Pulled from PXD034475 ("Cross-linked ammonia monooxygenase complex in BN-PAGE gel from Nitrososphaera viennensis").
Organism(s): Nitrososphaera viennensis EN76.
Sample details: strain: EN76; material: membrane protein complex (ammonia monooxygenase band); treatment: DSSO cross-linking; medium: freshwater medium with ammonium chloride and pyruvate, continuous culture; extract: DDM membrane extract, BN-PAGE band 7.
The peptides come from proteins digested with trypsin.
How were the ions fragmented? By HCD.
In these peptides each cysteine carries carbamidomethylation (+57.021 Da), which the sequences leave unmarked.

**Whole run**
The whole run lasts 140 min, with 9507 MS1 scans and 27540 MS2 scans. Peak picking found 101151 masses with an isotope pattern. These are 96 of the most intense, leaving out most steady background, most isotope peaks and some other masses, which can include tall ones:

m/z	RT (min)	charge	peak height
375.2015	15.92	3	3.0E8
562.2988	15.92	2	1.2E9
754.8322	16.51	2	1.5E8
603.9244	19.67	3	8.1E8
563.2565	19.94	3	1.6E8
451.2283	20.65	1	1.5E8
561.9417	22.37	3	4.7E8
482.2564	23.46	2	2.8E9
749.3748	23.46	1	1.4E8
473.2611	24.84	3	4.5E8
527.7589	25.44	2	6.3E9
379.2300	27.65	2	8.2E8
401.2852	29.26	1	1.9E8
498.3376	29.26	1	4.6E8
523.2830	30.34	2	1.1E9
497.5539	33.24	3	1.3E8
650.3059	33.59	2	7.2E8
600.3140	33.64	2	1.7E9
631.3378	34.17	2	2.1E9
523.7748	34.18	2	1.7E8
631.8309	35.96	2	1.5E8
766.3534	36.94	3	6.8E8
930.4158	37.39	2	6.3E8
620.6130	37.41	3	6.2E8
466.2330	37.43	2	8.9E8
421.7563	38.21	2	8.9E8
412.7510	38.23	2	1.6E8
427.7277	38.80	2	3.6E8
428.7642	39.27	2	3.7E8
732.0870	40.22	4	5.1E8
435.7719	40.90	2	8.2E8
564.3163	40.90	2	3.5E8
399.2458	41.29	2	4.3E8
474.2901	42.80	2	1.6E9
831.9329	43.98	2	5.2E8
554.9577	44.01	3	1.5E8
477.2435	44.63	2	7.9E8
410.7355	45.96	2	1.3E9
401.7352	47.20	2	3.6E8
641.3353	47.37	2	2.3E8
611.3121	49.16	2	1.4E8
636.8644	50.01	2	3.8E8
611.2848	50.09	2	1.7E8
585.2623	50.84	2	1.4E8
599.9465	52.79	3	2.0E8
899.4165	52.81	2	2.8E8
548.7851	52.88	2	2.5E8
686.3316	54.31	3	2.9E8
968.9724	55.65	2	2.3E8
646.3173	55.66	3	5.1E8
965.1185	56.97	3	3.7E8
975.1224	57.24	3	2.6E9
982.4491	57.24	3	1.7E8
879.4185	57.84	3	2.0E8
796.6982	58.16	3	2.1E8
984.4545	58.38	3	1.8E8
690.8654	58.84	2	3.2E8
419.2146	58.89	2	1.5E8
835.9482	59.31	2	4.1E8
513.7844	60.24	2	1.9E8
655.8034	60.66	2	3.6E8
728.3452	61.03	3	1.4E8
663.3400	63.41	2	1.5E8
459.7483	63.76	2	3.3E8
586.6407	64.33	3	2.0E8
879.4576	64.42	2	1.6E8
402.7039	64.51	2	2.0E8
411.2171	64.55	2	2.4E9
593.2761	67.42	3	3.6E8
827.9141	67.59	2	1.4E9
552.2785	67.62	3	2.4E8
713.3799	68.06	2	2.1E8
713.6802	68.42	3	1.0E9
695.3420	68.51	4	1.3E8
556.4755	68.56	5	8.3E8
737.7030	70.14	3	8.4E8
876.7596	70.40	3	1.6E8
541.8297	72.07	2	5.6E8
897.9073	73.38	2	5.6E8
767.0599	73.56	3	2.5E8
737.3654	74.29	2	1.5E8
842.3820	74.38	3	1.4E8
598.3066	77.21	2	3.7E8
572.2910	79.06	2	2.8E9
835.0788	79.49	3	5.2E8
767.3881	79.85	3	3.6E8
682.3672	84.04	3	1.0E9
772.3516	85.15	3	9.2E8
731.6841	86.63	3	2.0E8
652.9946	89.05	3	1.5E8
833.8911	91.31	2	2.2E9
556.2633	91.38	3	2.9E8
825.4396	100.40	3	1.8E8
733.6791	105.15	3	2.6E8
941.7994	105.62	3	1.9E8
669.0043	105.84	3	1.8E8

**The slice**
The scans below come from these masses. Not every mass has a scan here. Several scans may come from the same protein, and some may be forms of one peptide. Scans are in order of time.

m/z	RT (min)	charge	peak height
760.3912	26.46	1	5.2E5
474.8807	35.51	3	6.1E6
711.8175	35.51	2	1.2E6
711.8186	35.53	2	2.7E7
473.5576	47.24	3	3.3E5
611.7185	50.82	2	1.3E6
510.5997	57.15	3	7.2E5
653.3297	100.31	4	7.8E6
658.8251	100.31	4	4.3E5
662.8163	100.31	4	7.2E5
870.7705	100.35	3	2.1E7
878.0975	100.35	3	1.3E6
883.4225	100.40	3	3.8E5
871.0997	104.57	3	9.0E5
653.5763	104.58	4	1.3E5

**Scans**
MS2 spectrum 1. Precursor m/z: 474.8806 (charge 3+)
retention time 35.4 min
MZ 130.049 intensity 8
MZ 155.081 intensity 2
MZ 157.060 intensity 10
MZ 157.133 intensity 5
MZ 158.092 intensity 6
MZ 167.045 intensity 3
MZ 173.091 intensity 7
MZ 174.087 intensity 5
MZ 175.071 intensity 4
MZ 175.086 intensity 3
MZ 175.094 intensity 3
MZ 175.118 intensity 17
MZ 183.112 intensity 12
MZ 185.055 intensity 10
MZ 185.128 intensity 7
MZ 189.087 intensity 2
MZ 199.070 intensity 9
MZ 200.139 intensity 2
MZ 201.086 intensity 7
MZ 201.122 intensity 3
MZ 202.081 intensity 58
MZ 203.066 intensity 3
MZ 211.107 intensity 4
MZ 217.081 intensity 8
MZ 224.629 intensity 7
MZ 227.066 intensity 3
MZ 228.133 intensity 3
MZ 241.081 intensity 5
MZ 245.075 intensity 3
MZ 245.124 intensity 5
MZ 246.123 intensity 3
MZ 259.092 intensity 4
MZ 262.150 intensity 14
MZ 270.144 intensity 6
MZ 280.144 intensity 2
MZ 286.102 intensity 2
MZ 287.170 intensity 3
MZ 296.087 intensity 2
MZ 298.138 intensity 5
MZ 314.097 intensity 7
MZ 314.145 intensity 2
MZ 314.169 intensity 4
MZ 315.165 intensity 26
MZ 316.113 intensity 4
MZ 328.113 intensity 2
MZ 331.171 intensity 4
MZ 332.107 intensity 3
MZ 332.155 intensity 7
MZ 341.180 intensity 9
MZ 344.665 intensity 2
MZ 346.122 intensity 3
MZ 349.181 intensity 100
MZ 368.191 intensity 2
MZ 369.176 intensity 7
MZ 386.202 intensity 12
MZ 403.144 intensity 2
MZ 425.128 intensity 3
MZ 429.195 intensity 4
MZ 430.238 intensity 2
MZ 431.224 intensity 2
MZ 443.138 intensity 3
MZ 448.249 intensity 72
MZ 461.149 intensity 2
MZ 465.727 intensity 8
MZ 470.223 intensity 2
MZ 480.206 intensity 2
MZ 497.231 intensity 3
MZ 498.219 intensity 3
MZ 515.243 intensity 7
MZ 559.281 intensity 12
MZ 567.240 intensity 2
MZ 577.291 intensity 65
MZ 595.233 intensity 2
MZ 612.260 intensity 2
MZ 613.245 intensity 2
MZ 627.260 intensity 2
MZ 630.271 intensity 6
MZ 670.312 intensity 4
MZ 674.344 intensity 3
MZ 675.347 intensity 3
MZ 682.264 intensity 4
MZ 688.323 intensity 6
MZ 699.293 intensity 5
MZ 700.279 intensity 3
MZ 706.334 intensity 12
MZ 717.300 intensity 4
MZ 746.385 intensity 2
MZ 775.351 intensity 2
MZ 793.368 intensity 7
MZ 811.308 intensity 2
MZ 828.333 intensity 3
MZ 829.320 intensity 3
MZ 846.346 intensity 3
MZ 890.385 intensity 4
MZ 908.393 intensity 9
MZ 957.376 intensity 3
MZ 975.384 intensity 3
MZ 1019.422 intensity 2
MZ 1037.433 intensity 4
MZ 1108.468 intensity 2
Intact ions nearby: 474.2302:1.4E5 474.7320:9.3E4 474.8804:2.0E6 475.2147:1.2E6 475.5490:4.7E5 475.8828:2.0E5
Annotated peaks: int SS-H2O = 157.060 | int LA-CO = 157.133 | y1-NH3 = 158.092 | int AE-CO = 173.091 | a2 = 174.087 | int SS = 175.071 | y3++ = 175.094 | y1 = 175.118 | b2-NH3 = 185.055 | int LA = 185.128 | int SE-CO = 189.087 | int SE-H2O = 199.070 | int NL-CO = 200.139 | int AE = 201.086 | b2 = 202.081 | int DS = 203.066 | int SE = 217.081 | y4++ = 224.629 | int ED-H2O = 227.066 | int NL = 228.133 | int EE-H2O = 241.081 | int ED = 245.075 | y2-NH3 = 245.124 | int EE = 259.092 | y2 = 262.150 | y5-H2O++ = 280.144 | a3 = 287.170 | b3-NH3 = 298.138 | int EDS-H2O = 314.097 | int LAE = 314.169 | b3 = 315.165 | int AED = 316.113 | int SEE-H2O = 328.113 | y3-H2O = 331.171 | int EDS = 332.107 | y3-NH3 = 332.155 | y6-H2O++ = 344.665 | int SEE = 346.122 | y3 = 349.181 | b4-H2O = 368.191 | b4-NH3 = 369.176 | b4 = 386.202 | int AEDS = 403.144 | int LAED = 429.195 | y4-H2O = 430.238 | y4-NH3 = 431.224 | y4 = 448.249 | int EDSE = 461.149 | b5-H2O = 497.231 | b5-NH3 = 498.219 | b5 = 515.243 | y5-H2O = 559.281 | y5 = 577.291 | b6-H2O = 612.260 | b6-NH3 = 613.245 | b6 = 630.271 | y6-H2O = 688.323 | b7-H2O = 699.293 | b7-NH3 = 700.279 | y6 = 706.334 | b7 = 717.300 | y7-H2O = 775.351 | y7 = 793.368 | b8-H2O = 828.333 | b8-NH3 = 829.320 | b8 = 846.346 | y8-H2O = 890.385 | y8 = 908.393 | b9-H2O = 957.376 | b9 = 975.384 | y9-H2O = 1019.422 | y9 = 1037.433 | y10 = 1108.468
Possible identities:
  SNLAEDSEEVSSR (confidence 99%)
From: histidine kinase (NVIE_001040, A0A060HFY7)

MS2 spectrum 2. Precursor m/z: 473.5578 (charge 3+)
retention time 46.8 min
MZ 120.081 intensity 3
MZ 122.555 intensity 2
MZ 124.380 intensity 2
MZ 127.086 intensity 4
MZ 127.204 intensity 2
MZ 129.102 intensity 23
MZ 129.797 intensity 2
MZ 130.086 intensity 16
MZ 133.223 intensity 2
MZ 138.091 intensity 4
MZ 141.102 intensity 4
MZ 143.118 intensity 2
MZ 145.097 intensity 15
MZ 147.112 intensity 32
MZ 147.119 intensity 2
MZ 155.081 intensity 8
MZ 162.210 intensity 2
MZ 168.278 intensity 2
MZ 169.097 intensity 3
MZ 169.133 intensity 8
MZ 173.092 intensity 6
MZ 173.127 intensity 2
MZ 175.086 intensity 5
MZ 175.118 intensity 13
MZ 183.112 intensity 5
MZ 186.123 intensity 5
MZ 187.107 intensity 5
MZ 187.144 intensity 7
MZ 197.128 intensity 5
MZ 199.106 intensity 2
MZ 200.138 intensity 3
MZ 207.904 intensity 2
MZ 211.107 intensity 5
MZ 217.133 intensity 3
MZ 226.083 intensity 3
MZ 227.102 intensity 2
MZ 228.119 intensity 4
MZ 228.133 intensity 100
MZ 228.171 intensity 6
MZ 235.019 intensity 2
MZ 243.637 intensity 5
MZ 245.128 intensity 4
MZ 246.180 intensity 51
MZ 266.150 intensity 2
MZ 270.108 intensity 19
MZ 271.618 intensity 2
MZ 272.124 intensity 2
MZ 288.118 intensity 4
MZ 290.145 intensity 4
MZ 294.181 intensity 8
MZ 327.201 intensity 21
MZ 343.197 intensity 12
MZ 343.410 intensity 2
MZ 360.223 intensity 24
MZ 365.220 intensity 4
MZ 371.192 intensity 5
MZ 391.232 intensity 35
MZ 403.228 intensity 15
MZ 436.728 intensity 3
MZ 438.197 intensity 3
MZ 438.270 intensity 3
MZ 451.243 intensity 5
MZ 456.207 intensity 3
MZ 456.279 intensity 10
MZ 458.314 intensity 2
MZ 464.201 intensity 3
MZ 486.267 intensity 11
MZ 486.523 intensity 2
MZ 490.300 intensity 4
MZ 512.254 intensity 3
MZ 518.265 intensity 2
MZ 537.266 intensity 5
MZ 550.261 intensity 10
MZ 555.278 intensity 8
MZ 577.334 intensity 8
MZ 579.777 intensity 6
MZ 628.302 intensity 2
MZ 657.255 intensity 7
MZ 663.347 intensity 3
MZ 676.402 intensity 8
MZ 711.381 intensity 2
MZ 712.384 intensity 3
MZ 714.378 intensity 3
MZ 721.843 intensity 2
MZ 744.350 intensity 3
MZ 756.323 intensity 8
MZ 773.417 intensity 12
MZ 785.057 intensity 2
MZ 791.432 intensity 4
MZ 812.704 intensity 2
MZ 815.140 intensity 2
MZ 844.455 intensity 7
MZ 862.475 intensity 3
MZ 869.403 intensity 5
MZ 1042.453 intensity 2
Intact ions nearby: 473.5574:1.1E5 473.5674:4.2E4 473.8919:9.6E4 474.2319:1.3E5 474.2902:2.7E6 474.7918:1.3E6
Annotated peaks: a2 = 169.133 | y1 = 175.118 | b2 = 197.128 | y2 = 290.145 | b3 = 294.181 | b4 = 365.220 | y3 = 403.228 | y4-CH4SO = 486.267 | b5 = 512.254 | y4 = 550.261 | y5 = 663.347 | y6-CH4SO = 714.378 | b7 = 756.323 | b8 = 869.403
Possible identities:
  VPPAM[+15.9949]EDLM[+15.9949]IDR (confidence 90%)
From: histidine kinase (NVIE_001040, A0A060HFY7)

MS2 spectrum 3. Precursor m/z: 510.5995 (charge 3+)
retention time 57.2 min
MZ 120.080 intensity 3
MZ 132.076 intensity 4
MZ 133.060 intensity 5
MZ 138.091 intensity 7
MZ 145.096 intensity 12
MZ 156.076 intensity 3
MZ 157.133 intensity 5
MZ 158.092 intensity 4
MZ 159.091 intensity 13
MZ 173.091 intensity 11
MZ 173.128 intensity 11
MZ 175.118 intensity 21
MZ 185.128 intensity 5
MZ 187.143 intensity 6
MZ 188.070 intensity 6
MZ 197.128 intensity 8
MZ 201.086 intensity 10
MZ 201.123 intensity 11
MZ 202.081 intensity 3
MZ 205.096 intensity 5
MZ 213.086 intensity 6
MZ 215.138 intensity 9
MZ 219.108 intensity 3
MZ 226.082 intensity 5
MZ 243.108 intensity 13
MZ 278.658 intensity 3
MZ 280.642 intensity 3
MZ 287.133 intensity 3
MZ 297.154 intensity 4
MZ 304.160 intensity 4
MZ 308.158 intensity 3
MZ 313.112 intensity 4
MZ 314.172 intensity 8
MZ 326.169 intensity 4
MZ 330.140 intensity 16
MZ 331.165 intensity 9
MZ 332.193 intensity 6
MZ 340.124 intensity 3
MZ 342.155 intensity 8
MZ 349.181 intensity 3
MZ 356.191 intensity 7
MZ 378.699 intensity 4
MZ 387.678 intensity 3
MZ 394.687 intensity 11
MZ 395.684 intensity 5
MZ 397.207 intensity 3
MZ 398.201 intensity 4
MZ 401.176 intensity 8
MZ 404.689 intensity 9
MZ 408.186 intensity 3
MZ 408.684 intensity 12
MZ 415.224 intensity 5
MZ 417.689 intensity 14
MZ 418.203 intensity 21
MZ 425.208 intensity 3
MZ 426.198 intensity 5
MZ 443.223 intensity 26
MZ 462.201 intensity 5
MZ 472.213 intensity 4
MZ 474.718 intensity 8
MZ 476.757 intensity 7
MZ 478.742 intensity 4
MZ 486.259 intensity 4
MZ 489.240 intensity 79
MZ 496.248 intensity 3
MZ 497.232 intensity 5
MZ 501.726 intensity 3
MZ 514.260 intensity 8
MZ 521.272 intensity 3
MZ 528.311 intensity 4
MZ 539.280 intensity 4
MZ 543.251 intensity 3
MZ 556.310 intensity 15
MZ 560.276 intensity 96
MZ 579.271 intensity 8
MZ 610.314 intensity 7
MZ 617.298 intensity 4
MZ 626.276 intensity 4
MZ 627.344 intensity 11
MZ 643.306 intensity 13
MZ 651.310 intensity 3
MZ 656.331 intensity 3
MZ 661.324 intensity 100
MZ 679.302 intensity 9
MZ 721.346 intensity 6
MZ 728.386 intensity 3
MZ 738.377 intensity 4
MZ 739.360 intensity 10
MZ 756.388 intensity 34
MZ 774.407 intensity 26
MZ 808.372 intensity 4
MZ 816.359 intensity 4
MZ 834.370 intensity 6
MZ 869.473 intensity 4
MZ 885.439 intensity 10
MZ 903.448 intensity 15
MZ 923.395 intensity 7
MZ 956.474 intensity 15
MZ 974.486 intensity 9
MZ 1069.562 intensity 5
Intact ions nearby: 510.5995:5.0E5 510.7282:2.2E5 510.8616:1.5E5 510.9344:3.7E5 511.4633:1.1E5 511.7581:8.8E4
Annotated peaks: int TA-CO = 145.096 | int LA-CO = 157.133 | y1-NH3 = 158.092 | int TA = 173.091 | a2 = 173.128 | y1 = 175.118 | int LA = 185.128 | int LT-CO = 187.143 | int LT-H2O = 197.128 | int AE = 201.086 | b2 = 201.123 | int SN = 202.081 | int LT = 215.138 | int NQ = 243.108 | y5++ = 280.642 | y2-NH3 = 287.133 | b3-H2O = 297.154 | y2 = 304.160 | int LAE = 314.172 | int SNQ = 330.140 | y6++ = 331.165 | int NQL = 356.191 | y7-H2O++ = 378.699 | y3-NH3 = 401.176 | y3 = 418.203 | b4-H2O = 425.208 | b4-NH3 = 426.198 | b4 = 443.223 | y4-NH3 = 472.213 | y9-H2O++ = 478.742 | y4 = 489.240 | a5 = 528.311 | b5-NH3 = 539.280 | y5-NH3 = 543.251 | b5 = 556.310 | y5 = 560.276 | b6-NH3 = 610.314 | b6 = 627.344 | y12-H2O++ = 656.331 | y6 = 661.324 | a7 = 728.386 | b7-H2O = 738.377 | b7-NH3 = 739.360 | b7 = 756.388 | y7 = 774.407 | b8 = 869.473 | y8-H2O = 885.439 | y8 = 903.448 | y9-H2O = 956.474 | y9 = 974.486 | y10-H2O = 1069.562
Possible identities:
  ISNQLAELTAANER (confidence 99%)
From: histidine kinase (NVIE_001040, A0A060HFY7)

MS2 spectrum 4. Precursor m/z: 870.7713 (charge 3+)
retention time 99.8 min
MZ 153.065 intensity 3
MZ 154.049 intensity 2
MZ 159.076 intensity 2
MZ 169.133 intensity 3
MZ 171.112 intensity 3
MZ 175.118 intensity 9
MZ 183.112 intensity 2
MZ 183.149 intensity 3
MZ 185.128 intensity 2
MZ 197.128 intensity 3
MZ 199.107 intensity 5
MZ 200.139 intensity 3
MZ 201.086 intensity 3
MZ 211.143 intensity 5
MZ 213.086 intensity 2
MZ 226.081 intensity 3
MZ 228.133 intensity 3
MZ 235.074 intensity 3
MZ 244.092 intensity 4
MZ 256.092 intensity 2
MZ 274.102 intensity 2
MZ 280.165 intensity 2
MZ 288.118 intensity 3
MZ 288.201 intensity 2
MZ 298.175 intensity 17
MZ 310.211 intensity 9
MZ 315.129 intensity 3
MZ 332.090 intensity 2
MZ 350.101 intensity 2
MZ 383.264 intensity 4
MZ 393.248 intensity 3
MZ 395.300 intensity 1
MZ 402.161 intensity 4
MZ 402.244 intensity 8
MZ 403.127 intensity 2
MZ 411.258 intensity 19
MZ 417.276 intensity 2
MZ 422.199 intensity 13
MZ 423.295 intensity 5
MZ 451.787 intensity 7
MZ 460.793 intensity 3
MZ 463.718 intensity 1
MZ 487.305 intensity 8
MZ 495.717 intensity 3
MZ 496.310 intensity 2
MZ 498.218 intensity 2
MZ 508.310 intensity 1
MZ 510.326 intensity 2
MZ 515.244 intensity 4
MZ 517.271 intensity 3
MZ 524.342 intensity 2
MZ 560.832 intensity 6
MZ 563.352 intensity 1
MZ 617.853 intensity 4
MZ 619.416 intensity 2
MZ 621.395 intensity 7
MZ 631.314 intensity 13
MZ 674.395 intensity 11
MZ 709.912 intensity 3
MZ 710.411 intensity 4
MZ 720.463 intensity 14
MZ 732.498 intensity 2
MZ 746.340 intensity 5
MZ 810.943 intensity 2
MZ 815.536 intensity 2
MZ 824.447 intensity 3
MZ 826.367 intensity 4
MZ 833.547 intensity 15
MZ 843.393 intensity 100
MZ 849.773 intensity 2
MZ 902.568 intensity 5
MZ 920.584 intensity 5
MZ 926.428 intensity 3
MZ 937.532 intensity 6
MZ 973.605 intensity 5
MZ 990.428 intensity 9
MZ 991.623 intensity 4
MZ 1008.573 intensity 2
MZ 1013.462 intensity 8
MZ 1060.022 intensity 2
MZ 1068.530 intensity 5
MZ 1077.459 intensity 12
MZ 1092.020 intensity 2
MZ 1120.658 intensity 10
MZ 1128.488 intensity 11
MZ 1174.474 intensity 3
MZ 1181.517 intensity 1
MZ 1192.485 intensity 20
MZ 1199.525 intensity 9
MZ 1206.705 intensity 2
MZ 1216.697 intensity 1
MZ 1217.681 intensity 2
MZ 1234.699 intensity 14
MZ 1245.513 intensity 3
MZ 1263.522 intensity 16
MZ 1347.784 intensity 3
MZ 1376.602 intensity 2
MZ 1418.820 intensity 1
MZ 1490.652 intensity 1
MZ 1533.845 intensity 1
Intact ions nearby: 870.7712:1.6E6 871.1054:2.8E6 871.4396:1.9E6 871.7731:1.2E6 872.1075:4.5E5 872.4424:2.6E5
Annotated peaks: int SA = 159.076 | int PV-CO = 169.133 | a2 = 171.112 | y1 = 175.118 | int LP-CO = 183.149 | int LA = 185.128 | int PV = 197.128 | b2 = 199.107 | int NL-CO = 200.139 | int AE = 201.086 | int LP = 211.143 | int PD = 213.086 | int EN-H2O = 226.081 | int NL = 228.133 | int SM[+15.9949] = 235.074 | int EN = 244.092 | int ADS-H2O = 256.092 | int ADS = 274.102 | b3-H2O = 280.165 | int SAE = 288.118 | y2 = 288.201 | b3 = 298.175 | int PVL = 310.211 | int AEN = 315.129 | int DSM[+15.9949]-H2O = 332.090 | int DSM[+15.9949] = 350.101 | a4 = 383.264 | b4-H2O = 393.248 | int SAEN = 402.161 | y3 = 402.244 | b4 = 411.258 | y7++ = 422.199 | int VLPI = 423.295 | y8-CH4SO++ = 463.718 | y8++ = 495.717 | b5 = 508.310 | int PIVLS = 510.326 | y4 = 517.271 | int PVLPIV = 619.416 | b6 = 621.395 | y5 = 631.314 | b7 = 720.463 | y6 = 746.340 | b8-H2O = 815.536 | y7-NH3 = 826.367 | b8 = 833.547 | y7 = 843.393 | b9-H2O = 902.568 | b9 = 920.584 | y8-CH4SO = 926.428 | b10-H2O = 973.605 | y8 = 990.428 | b10 = 991.623 | y9-CH4SO = 1013.462 | y9 = 1077.459 | y20-NH3++ = 1092.020 | b11 = 1120.658 | y10-CH4SO = 1128.488 | y10-H2O = 1174.474 | y10 = 1192.485 | y11-CH4SO = 1199.525 | a12 = 1206.705 | b12-H2O = 1216.697 | b12-NH3 = 1217.681 | b12 = 1234.699 | y11-H2O = 1245.513 | y11 = 1263.522 | b13 = 1347.784 | y12 = 1376.602 | b14 = 1418.820 | y13 = 1490.652 | b15 = 1533.845
Possible identities:
  TPVLPIVLSAENLADSM[+15.9949]PDNDNIR (confidence 85%)
  PTVLPIVLSAENLADSM[+15.9949]PDNDNIR (confidence 10%)
The peaks leave doubt about the order of one residue pair.
From: histidine kinase (NVIE_001040, A0A060HFY7)

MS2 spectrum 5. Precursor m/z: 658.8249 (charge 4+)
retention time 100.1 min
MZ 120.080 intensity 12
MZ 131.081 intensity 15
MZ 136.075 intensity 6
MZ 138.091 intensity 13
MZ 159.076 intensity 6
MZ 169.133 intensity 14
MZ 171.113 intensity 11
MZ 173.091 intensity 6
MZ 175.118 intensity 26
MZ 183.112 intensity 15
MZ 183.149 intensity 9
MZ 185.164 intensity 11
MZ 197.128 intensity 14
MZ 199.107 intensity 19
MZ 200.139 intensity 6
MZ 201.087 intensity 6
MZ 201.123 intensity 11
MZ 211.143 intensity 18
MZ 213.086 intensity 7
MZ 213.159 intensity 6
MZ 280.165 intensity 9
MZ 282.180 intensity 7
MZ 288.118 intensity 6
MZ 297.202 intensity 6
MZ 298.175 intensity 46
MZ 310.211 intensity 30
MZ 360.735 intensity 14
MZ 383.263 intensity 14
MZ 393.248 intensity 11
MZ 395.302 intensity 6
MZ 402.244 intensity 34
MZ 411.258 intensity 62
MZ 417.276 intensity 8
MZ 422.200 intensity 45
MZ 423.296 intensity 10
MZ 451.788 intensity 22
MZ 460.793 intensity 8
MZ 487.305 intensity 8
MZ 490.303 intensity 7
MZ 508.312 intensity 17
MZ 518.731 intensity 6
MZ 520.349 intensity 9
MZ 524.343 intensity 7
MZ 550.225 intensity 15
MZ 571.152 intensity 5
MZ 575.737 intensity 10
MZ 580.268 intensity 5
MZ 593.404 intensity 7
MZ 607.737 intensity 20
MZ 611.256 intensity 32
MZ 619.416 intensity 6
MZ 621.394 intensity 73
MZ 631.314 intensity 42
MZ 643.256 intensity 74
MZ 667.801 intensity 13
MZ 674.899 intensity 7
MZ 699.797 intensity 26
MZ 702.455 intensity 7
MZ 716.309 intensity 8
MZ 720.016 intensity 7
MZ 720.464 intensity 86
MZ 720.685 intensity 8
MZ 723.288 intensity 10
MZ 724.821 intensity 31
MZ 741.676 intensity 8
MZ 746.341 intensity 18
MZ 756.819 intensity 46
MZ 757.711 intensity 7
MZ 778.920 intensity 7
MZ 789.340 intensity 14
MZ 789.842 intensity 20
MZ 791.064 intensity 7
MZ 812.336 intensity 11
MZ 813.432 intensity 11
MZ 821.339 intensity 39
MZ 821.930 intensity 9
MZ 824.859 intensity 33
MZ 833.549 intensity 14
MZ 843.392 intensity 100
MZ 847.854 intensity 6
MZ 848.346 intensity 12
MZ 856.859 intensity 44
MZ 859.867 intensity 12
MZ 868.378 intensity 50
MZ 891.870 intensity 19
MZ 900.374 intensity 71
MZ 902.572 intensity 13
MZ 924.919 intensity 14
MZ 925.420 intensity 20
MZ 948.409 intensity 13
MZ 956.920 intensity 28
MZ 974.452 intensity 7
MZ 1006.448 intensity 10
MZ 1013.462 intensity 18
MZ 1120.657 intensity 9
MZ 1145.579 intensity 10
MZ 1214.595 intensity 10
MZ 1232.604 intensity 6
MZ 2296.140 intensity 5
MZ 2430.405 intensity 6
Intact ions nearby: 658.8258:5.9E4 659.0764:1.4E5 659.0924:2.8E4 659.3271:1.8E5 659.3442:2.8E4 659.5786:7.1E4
Against scan 4, the neutral mass is about 21.98 Da heavier. The peaks in common include scan 4's b8, b11, y1, y3, y5, y6, y7 and y7++.
Annotated peaks: int SA-CO = 131.081 | int SA = 159.076 | int PV-CO = 169.133 | a2 = 171.113 | int AE-CO = 173.091 | y1 = 175.118 | int LS-H2O = 183.112 | int LP-CO = 183.149 | int VL-CO = 185.164 | int PV = 197.128 | b2 = 199.107 | int AE = 201.087 | int LS = 201.123 | int LP = 211.143 | int PD = 213.086 | int VL = 213.159 | b3-H2O = 280.165 | int SAE = 288.118 | b3 = 298.175 | int PVL = 310.211 | a4 = 383.263 | b4-H2O = 393.248 | y3 = 402.244 | b4 = 411.258 | y7++ = 422.200 | int VLPI = 423.296 | b5-H2O = 490.303 | b5 = 508.312 | int PVLPI = 520.349 | y10-CH4SO++ = 575.737 | a6 = 593.404 | y10++ = 607.737 | y11-CH4SO++ = 611.256 | int PVLPIV = 619.416 | b6 = 621.394 | y5 = 631.314 | y11++ = 643.256 | y12-CH4SO++ = 667.801 | y12++ = 699.797 | b7-H2O = 702.455 | b7 = 720.464 | y13-CH4SO++ = 724.821 | y6 = 746.341 | y13++ = 756.819 | y14-CH4SO++ = 789.340 | y14-CH4SO++ isotope = 789.842 | y14-H2O++ = 812.336 | y14++ = 821.339 | y15-CH4SO++ = 824.859 | b8 = 833.549 | y7 = 843.392 | y15-H2O++ = 847.854 | y15-NH3++ = 848.346 | y15++ = 856.859 | y16-CH4SO++ = 868.378 | y16++ = 900.374 | b9-H2O = 902.572 | y17-CH4SO++ = 924.919 | y17-CH4SO++ isotope = 925.420 | y17-NH3++ = 948.409 | y17++ = 956.920 | y18-CH4SO++ = 974.452 | y18++ = 1006.448 | y9-CH4SO = 1013.462 | b11 = 1120.657
Possible identities:
  TPVLPIVLSAENLADSM[+15.9949]PDNDNIR with a sodium ion in place of a proton (+21.982 Da) (unlocalised) (confidence 90%)
From: histidine kinase (NVIE_001040, A0A060HFY7)

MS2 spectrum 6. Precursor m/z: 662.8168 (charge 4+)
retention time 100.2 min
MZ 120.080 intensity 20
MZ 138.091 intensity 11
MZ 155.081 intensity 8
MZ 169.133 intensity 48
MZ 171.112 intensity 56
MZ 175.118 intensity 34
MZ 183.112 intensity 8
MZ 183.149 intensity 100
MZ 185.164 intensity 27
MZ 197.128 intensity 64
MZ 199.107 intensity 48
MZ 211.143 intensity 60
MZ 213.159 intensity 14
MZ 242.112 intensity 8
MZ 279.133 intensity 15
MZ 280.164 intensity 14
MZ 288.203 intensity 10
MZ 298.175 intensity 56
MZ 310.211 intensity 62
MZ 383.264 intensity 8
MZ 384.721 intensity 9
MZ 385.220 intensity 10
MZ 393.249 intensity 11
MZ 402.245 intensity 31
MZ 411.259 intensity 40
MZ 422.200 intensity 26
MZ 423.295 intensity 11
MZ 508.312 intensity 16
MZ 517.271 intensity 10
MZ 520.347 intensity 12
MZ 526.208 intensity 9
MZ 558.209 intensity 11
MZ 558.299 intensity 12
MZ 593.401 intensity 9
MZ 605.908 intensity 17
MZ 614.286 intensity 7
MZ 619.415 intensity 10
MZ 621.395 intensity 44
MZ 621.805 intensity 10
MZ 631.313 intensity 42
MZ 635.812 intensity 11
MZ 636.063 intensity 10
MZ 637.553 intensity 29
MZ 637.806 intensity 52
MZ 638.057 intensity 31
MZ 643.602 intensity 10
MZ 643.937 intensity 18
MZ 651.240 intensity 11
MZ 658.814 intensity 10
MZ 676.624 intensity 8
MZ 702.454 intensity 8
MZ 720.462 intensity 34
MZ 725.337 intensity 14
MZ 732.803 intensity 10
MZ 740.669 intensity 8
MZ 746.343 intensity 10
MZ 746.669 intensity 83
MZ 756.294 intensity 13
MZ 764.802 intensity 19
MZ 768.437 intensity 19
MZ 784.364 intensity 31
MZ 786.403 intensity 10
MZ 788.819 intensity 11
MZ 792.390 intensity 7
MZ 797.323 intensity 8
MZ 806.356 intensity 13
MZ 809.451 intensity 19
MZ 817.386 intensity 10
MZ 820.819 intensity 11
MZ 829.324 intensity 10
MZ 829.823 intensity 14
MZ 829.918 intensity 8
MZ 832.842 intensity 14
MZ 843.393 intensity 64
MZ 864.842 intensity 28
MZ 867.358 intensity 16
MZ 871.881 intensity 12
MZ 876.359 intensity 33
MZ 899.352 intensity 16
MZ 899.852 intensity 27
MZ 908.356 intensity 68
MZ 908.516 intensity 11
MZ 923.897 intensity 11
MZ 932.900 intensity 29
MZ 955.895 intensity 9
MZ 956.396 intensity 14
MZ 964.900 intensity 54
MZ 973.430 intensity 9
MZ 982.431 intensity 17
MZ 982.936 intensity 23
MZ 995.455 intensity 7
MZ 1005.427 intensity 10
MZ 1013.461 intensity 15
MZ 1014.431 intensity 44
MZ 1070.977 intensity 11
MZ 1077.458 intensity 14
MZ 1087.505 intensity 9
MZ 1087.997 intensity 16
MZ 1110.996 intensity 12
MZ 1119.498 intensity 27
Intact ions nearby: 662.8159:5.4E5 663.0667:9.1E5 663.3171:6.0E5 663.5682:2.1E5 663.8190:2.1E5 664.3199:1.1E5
Compared with scan 4, the neutral mass is about 37.95 Da heavier. Shared peaks include scan 4's y2, y3, y4, y5, y6, y7, y7++ and y9.
Annotated peaks: int PV-CO = 169.133 | a2 = 171.112 | y1 = 175.118 | int LP-CO = 183.149 | int VL-CO = 185.164 | int PV = 197.128 | b2 = 199.107 | int LP = 211.143 | int VL = 213.159 | b3-H2O = 280.164 | y2 = 288.203 | b3 = 298.175 | int PVL = 310.211 | a4 = 383.264 | y3-NH3 = 385.220 | b4-H2O = 393.249 | y3 = 402.245 | b4 = 411.259 | y7++ = 422.200 | int VLPI = 423.295 | b5 = 508.312 | y4 = 517.271 | int PVLPI = 520.347 | a6 = 593.401 | y5-NH3 = 614.286 | int PVLPIV = 619.415 | b6 = 621.395 | y5 = 631.313 | y23++++ = 637.553 | y23++++ isotope = 637.806 | y23++++ 2nd isotope = 638.057 | y11++ = 651.240 | b7-H2O = 702.454 | b7 = 720.462 | y13-CH4SO++ = 732.803 | y6 = 746.343 | y13-NH3++ = 756.294 | y13++ = 764.802 | y14-CH4SO++ = 797.323 | y14++ = 829.324 | y14++ isotope = 829.823 | y15-CH4SO++ = 832.842 | y7 = 843.393 | y15++ = 864.842 | y16-CH4SO++ = 876.359 | y16-H2O++ = 899.352 | y16-NH3++ = 899.852 | y16++ = 908.356 | y17-CH4SO++ = 932.900 | y17-H2O++ = 955.895 | y17-H2O++ isotope = 956.396 | y17++ = 964.900 | y18-CH4SO++ = 982.431 | y18-CH4SO++ isotope = 982.936 | y18-H2O++ = 1005.427 | y9-CH4SO = 1013.461 | y18++ = 1014.431 | y19++ = 1070.977 | y9 = 1077.458 | y20-CH4SO++ = 1087.505 | y20-CH4SO++ isotope = 1087.997 | y20-NH3++ = 1110.996 | y20++ = 1119.498
Possible identities:
  TPVLPIVLSAENLADSM[+15.9949]PDNDNIR with a calcium ion in place of two protons (+37.947 Da) (unlocalised) (confidence 90%)
From: histidine kinase (NVIE_001040, A0A060HFY7)

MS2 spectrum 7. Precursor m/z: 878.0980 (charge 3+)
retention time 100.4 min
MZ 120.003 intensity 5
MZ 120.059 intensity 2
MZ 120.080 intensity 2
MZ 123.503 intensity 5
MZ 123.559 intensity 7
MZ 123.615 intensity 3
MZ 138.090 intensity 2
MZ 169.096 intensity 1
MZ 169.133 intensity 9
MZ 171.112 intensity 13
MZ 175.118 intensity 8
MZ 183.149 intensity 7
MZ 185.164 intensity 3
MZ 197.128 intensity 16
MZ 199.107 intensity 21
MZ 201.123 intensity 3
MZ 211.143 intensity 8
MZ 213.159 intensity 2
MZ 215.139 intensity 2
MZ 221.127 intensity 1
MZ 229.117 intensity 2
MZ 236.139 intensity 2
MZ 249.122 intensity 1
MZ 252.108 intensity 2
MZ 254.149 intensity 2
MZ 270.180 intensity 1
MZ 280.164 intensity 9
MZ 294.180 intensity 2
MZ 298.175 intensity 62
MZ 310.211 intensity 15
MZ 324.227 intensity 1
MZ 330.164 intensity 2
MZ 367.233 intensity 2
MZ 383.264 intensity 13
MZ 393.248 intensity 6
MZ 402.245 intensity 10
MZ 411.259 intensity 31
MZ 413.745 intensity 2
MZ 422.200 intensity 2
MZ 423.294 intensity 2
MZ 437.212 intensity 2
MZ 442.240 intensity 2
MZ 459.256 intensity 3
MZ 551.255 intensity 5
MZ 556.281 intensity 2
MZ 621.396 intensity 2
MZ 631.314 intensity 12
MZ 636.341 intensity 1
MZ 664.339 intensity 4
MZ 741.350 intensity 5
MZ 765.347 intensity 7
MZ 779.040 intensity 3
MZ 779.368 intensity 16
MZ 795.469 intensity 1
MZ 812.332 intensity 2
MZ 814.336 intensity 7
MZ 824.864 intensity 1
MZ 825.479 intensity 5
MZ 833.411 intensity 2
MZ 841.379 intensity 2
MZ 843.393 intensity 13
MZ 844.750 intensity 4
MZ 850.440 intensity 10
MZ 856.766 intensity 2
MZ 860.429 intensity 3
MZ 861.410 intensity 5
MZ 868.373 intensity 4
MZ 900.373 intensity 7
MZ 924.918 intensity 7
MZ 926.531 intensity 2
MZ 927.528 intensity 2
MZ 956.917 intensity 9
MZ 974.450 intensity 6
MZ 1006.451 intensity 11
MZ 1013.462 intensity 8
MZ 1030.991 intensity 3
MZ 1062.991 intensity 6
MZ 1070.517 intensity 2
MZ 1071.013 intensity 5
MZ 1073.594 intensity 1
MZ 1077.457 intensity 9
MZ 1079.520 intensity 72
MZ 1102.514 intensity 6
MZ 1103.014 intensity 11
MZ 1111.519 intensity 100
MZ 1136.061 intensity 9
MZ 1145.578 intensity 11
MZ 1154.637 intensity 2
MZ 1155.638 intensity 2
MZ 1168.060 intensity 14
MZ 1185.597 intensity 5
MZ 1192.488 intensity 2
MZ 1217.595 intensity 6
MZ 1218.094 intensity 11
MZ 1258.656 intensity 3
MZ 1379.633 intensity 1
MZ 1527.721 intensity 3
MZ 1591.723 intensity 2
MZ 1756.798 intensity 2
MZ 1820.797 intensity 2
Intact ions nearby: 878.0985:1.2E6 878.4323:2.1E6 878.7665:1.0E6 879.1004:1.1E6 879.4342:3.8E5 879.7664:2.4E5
Same neutral mass as scan 5, at another charge and at about the same time. A modification may sit on another residue here, which would move the fragments between the two sites. The peaks in common include scan 5's y1, y3, y5, y7, y7++, y16++, y17++ and y18++.
Annotated peaks: int PV-CO = 169.133 | a2 = 171.112 | y1 = 175.118 | int LP-CO = 183.149 | int VL-CO = 185.164 | int PV = 197.128 | b2 = 199.107 | int LS = 201.123 | int LP = 211.143 | int VL = 213.159 | a3 = 270.180 | b3-H2O = 280.164 | b3 = 298.175 | int PVL = 310.211 | int LPI = 324.227 | a4 = 383.264 | b4-H2O = 393.248 | y3 = 402.245 | b4 = 411.259 | y7++ = 422.200 | int VLPI = 423.294 | b6 = 621.396 | y5 = 631.314 | y21+++ = 779.040 | y14-H2O++ = 812.332 | y7 = 843.393 | precursor-CH4SO+++ = 856.766 | y16-CH4SO++ = 868.373 | y16++ = 900.373 | y17-CH4SO++ = 924.918 | y17++ = 956.917 | y18-CH4SO++ = 974.450 | y18++ = 1006.451 | y9-CH4SO = 1013.462 | y19-CH4SO++ = 1030.991 | y19++ = 1062.991 | y9 = 1077.457 | y20-CH4SO++ = 1079.520 | y20-H2O++ = 1102.514 | y20-NH3++ = 1103.014 | y20++ = 1111.519 | y21-CH4SO++ = 1136.061 | y21++ = 1168.060 | y22-CH4SO++ = 1185.597 | y10 = 1192.488 | y22++ = 1217.595 | y22++ isotope = 1218.094
Possible identities:
  TPVLPIVLSAENLADSM[+15.9949]PDNDNIR with a sodium ion in place of a proton (+21.982 Da) (unlocalised) (confidence 90%)
From: histidine kinase (NVIE_001040, A0A060HFY7)

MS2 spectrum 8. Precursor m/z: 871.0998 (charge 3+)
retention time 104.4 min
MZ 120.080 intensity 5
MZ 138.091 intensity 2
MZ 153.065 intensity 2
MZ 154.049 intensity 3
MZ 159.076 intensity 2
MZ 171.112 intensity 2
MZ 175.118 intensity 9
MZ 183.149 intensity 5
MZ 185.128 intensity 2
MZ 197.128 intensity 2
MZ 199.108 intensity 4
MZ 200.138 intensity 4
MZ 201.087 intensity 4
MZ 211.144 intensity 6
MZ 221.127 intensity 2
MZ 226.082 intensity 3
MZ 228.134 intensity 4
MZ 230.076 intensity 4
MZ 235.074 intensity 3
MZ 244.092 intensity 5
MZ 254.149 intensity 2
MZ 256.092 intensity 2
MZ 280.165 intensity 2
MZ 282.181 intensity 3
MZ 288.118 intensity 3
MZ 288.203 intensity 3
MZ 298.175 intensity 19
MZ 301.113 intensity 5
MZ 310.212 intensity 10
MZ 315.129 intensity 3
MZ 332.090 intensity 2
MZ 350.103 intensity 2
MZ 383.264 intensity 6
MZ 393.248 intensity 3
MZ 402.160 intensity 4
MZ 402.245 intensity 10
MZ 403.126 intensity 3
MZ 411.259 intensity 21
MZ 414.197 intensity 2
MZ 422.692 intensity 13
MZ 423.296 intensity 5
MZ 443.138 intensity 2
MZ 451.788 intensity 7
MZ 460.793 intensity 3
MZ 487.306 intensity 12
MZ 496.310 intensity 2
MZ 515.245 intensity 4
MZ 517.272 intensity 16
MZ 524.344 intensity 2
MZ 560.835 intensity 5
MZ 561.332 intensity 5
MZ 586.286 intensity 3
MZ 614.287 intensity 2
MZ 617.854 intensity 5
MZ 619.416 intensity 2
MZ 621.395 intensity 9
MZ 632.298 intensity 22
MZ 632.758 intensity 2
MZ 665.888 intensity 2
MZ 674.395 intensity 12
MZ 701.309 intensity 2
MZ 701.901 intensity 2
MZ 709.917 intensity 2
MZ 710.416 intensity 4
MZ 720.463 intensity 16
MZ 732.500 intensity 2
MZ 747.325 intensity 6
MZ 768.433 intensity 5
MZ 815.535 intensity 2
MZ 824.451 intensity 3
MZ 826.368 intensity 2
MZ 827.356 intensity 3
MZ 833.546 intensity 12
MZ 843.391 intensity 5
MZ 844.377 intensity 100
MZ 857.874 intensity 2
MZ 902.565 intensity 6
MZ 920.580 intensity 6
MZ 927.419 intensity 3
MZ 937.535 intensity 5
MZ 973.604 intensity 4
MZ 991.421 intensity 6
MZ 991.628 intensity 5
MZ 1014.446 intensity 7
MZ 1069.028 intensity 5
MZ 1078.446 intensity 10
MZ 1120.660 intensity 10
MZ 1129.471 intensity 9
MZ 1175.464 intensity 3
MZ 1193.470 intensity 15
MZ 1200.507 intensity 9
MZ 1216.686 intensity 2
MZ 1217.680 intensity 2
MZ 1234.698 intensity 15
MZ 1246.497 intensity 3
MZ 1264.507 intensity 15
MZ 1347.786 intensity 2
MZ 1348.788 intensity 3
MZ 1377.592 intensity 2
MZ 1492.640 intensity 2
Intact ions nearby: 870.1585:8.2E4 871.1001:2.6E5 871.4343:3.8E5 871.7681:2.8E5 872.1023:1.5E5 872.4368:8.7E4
Compared with scan 4, the neutral mass is about 0.99 Da heavier. The peaks in common include that scan's b9, b11, b12, b13, y1, y2, y3 and y4. Moved by the same mass, divided by the ion's charge: scan 4's y5 to 632.298, y6 to 747.325, y7 to 844.377, y7++ to 422.692, y8 to 991.421.
Annotated peaks: int SA = 159.076 | a2 = 171.112 | y1 = 175.118 | int LP-CO = 183.149 | int LA = 185.128 | int PV = 197.128 | b2 = 199.108 | int NL-CO = 200.138 | int AE = 201.087 | int LP = 211.144 | int EN-H2O = 226.082 | int NL = 228.134 | int DN = 230.076 | int SM[+15.9949] = 235.074 | int EN = 244.092 | b3-H2O = 280.165 | int SAE = 288.118 | y2 = 288.203 | b3 = 298.175 | int PVL = 310.212 | int AEN = 315.129 | int DSM[+15.9949]-H2O = 332.090 | int DSM[+15.9949] = 350.103 | a4 = 383.264 | b4-H2O = 393.248 | int SAEN = 402.160 | y3 = 402.245 | b4 = 411.259 | int NLAD = 414.197 | y7++ = 422.692 | int VLPI = 423.296 | int PDN[+0.9840]D = 443.138 | y4 = 517.272 | y5-H2O = 614.287 | int PVLPIV = 619.416 | b6 = 621.395 | y5 = 632.298 | y11++ = 632.758 | b7 = 720.463 | y6 = 747.325 | b8-H2O = 815.535 | y7-H2O = 826.368 | y7-NH3 = 827.356 | b8 = 833.546 | y7 = 844.377 | b9-H2O = 902.565 | b9 = 920.580 | y8-CH4SO = 927.419 | b10-H2O = 973.604 | y8 = 991.421 | y9-CH4SO = 1014.446 | y9 = 1078.446 | b11 = 1120.660 | y10-CH4SO = 1129.471 | y10-H2O = 1175.464 | y10 = 1193.470 | y11-CH4SO = 1200.507 | b12-H2O = 1216.686 | b12-NH3 = 1217.680 | b12 = 1234.698 | y11-H2O = 1246.497 | y11 = 1264.507 | b13 = 1347.786 | b13 isotope = 1348.788 | y12 = 1377.592
Possible identities:
  TPVLPIVLSAENLADSM[+15.9949]PDN[+0.9840]DNIR (confidence 98%)
From: histidine kinase (NVIE_001040, A0A060HFY7)

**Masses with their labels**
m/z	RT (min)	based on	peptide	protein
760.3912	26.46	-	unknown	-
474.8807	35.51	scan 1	SNLAEDSEEVSSR	histidine kinase (A0A060HFY7)
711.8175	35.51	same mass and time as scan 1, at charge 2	SNLAEDSEEVSSR	histidine kinase (A0A060HFY7)
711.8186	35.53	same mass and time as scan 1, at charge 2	SNLAEDSEEVSSR	histidine kinase (A0A060HFY7)
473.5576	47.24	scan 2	VPPAM[+15.9949]EDLM[+15.9949]IDR	histidine kinase (A0A060HFY7)
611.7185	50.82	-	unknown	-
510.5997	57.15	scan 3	ISNQLAELTAANER	histidine kinase (A0A060HFY7)
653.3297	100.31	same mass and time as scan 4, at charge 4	TPVLPIVLSAENLADSM[+15.9949]PDNDNIR	histidine kinase (A0A060HFY7)
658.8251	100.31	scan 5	TPVLPIVLSAENLADSM[+15.9949]PDNDNIR with a sodium ion in place of a proton (+21.982 Da); the site is not settled	histidine kinase (A0A060HFY7)
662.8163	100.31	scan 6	TPVLPIVLSAENLADSM[+15.9949]PDNDNIR, carrying a calcium ion in place of two protons (+37.947 Da) at an undetermined site	histidine kinase (A0A060HFY7)
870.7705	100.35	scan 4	TPVLPIVLSAENLADSM[+15.9949]PDNDNIR	histidine kinase (A0A060HFY7)
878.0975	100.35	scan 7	TPVLPIVLSAENLADSM[+15.9949]PDNDNIR with a sodium ion in place of a proton (+21.982 Da); the site is not settled	histidine kinase (A0A060HFY7)
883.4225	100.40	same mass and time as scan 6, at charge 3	TPVLPIVLSAENLADSM[+15.9949]PDNDNIR and a calcium ion in place of two protons (+37.947 Da), position not fixed by the fragments	histidine kinase (A0A060HFY7)
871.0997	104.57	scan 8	TPVLPIVLSAENLADSM[+15.9949]PDN[+0.9840]DNIR	histidine kinase (A0A060HFY7)
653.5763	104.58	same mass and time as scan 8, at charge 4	TPVLPIVLSAENLADSM[+15.9949]PDN[+0.9840]DNIR	histidine kinase (A0A060HFY7)

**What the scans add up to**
- Scans 1, 2, 3, 4, 5, 6, 7 and 8: 4 peptides of histidine kinase (NVIE_001040, A0A060HFY7). These scans cover residues 51-63, 350-363, 384-407 and 472-483 of its 590 residues.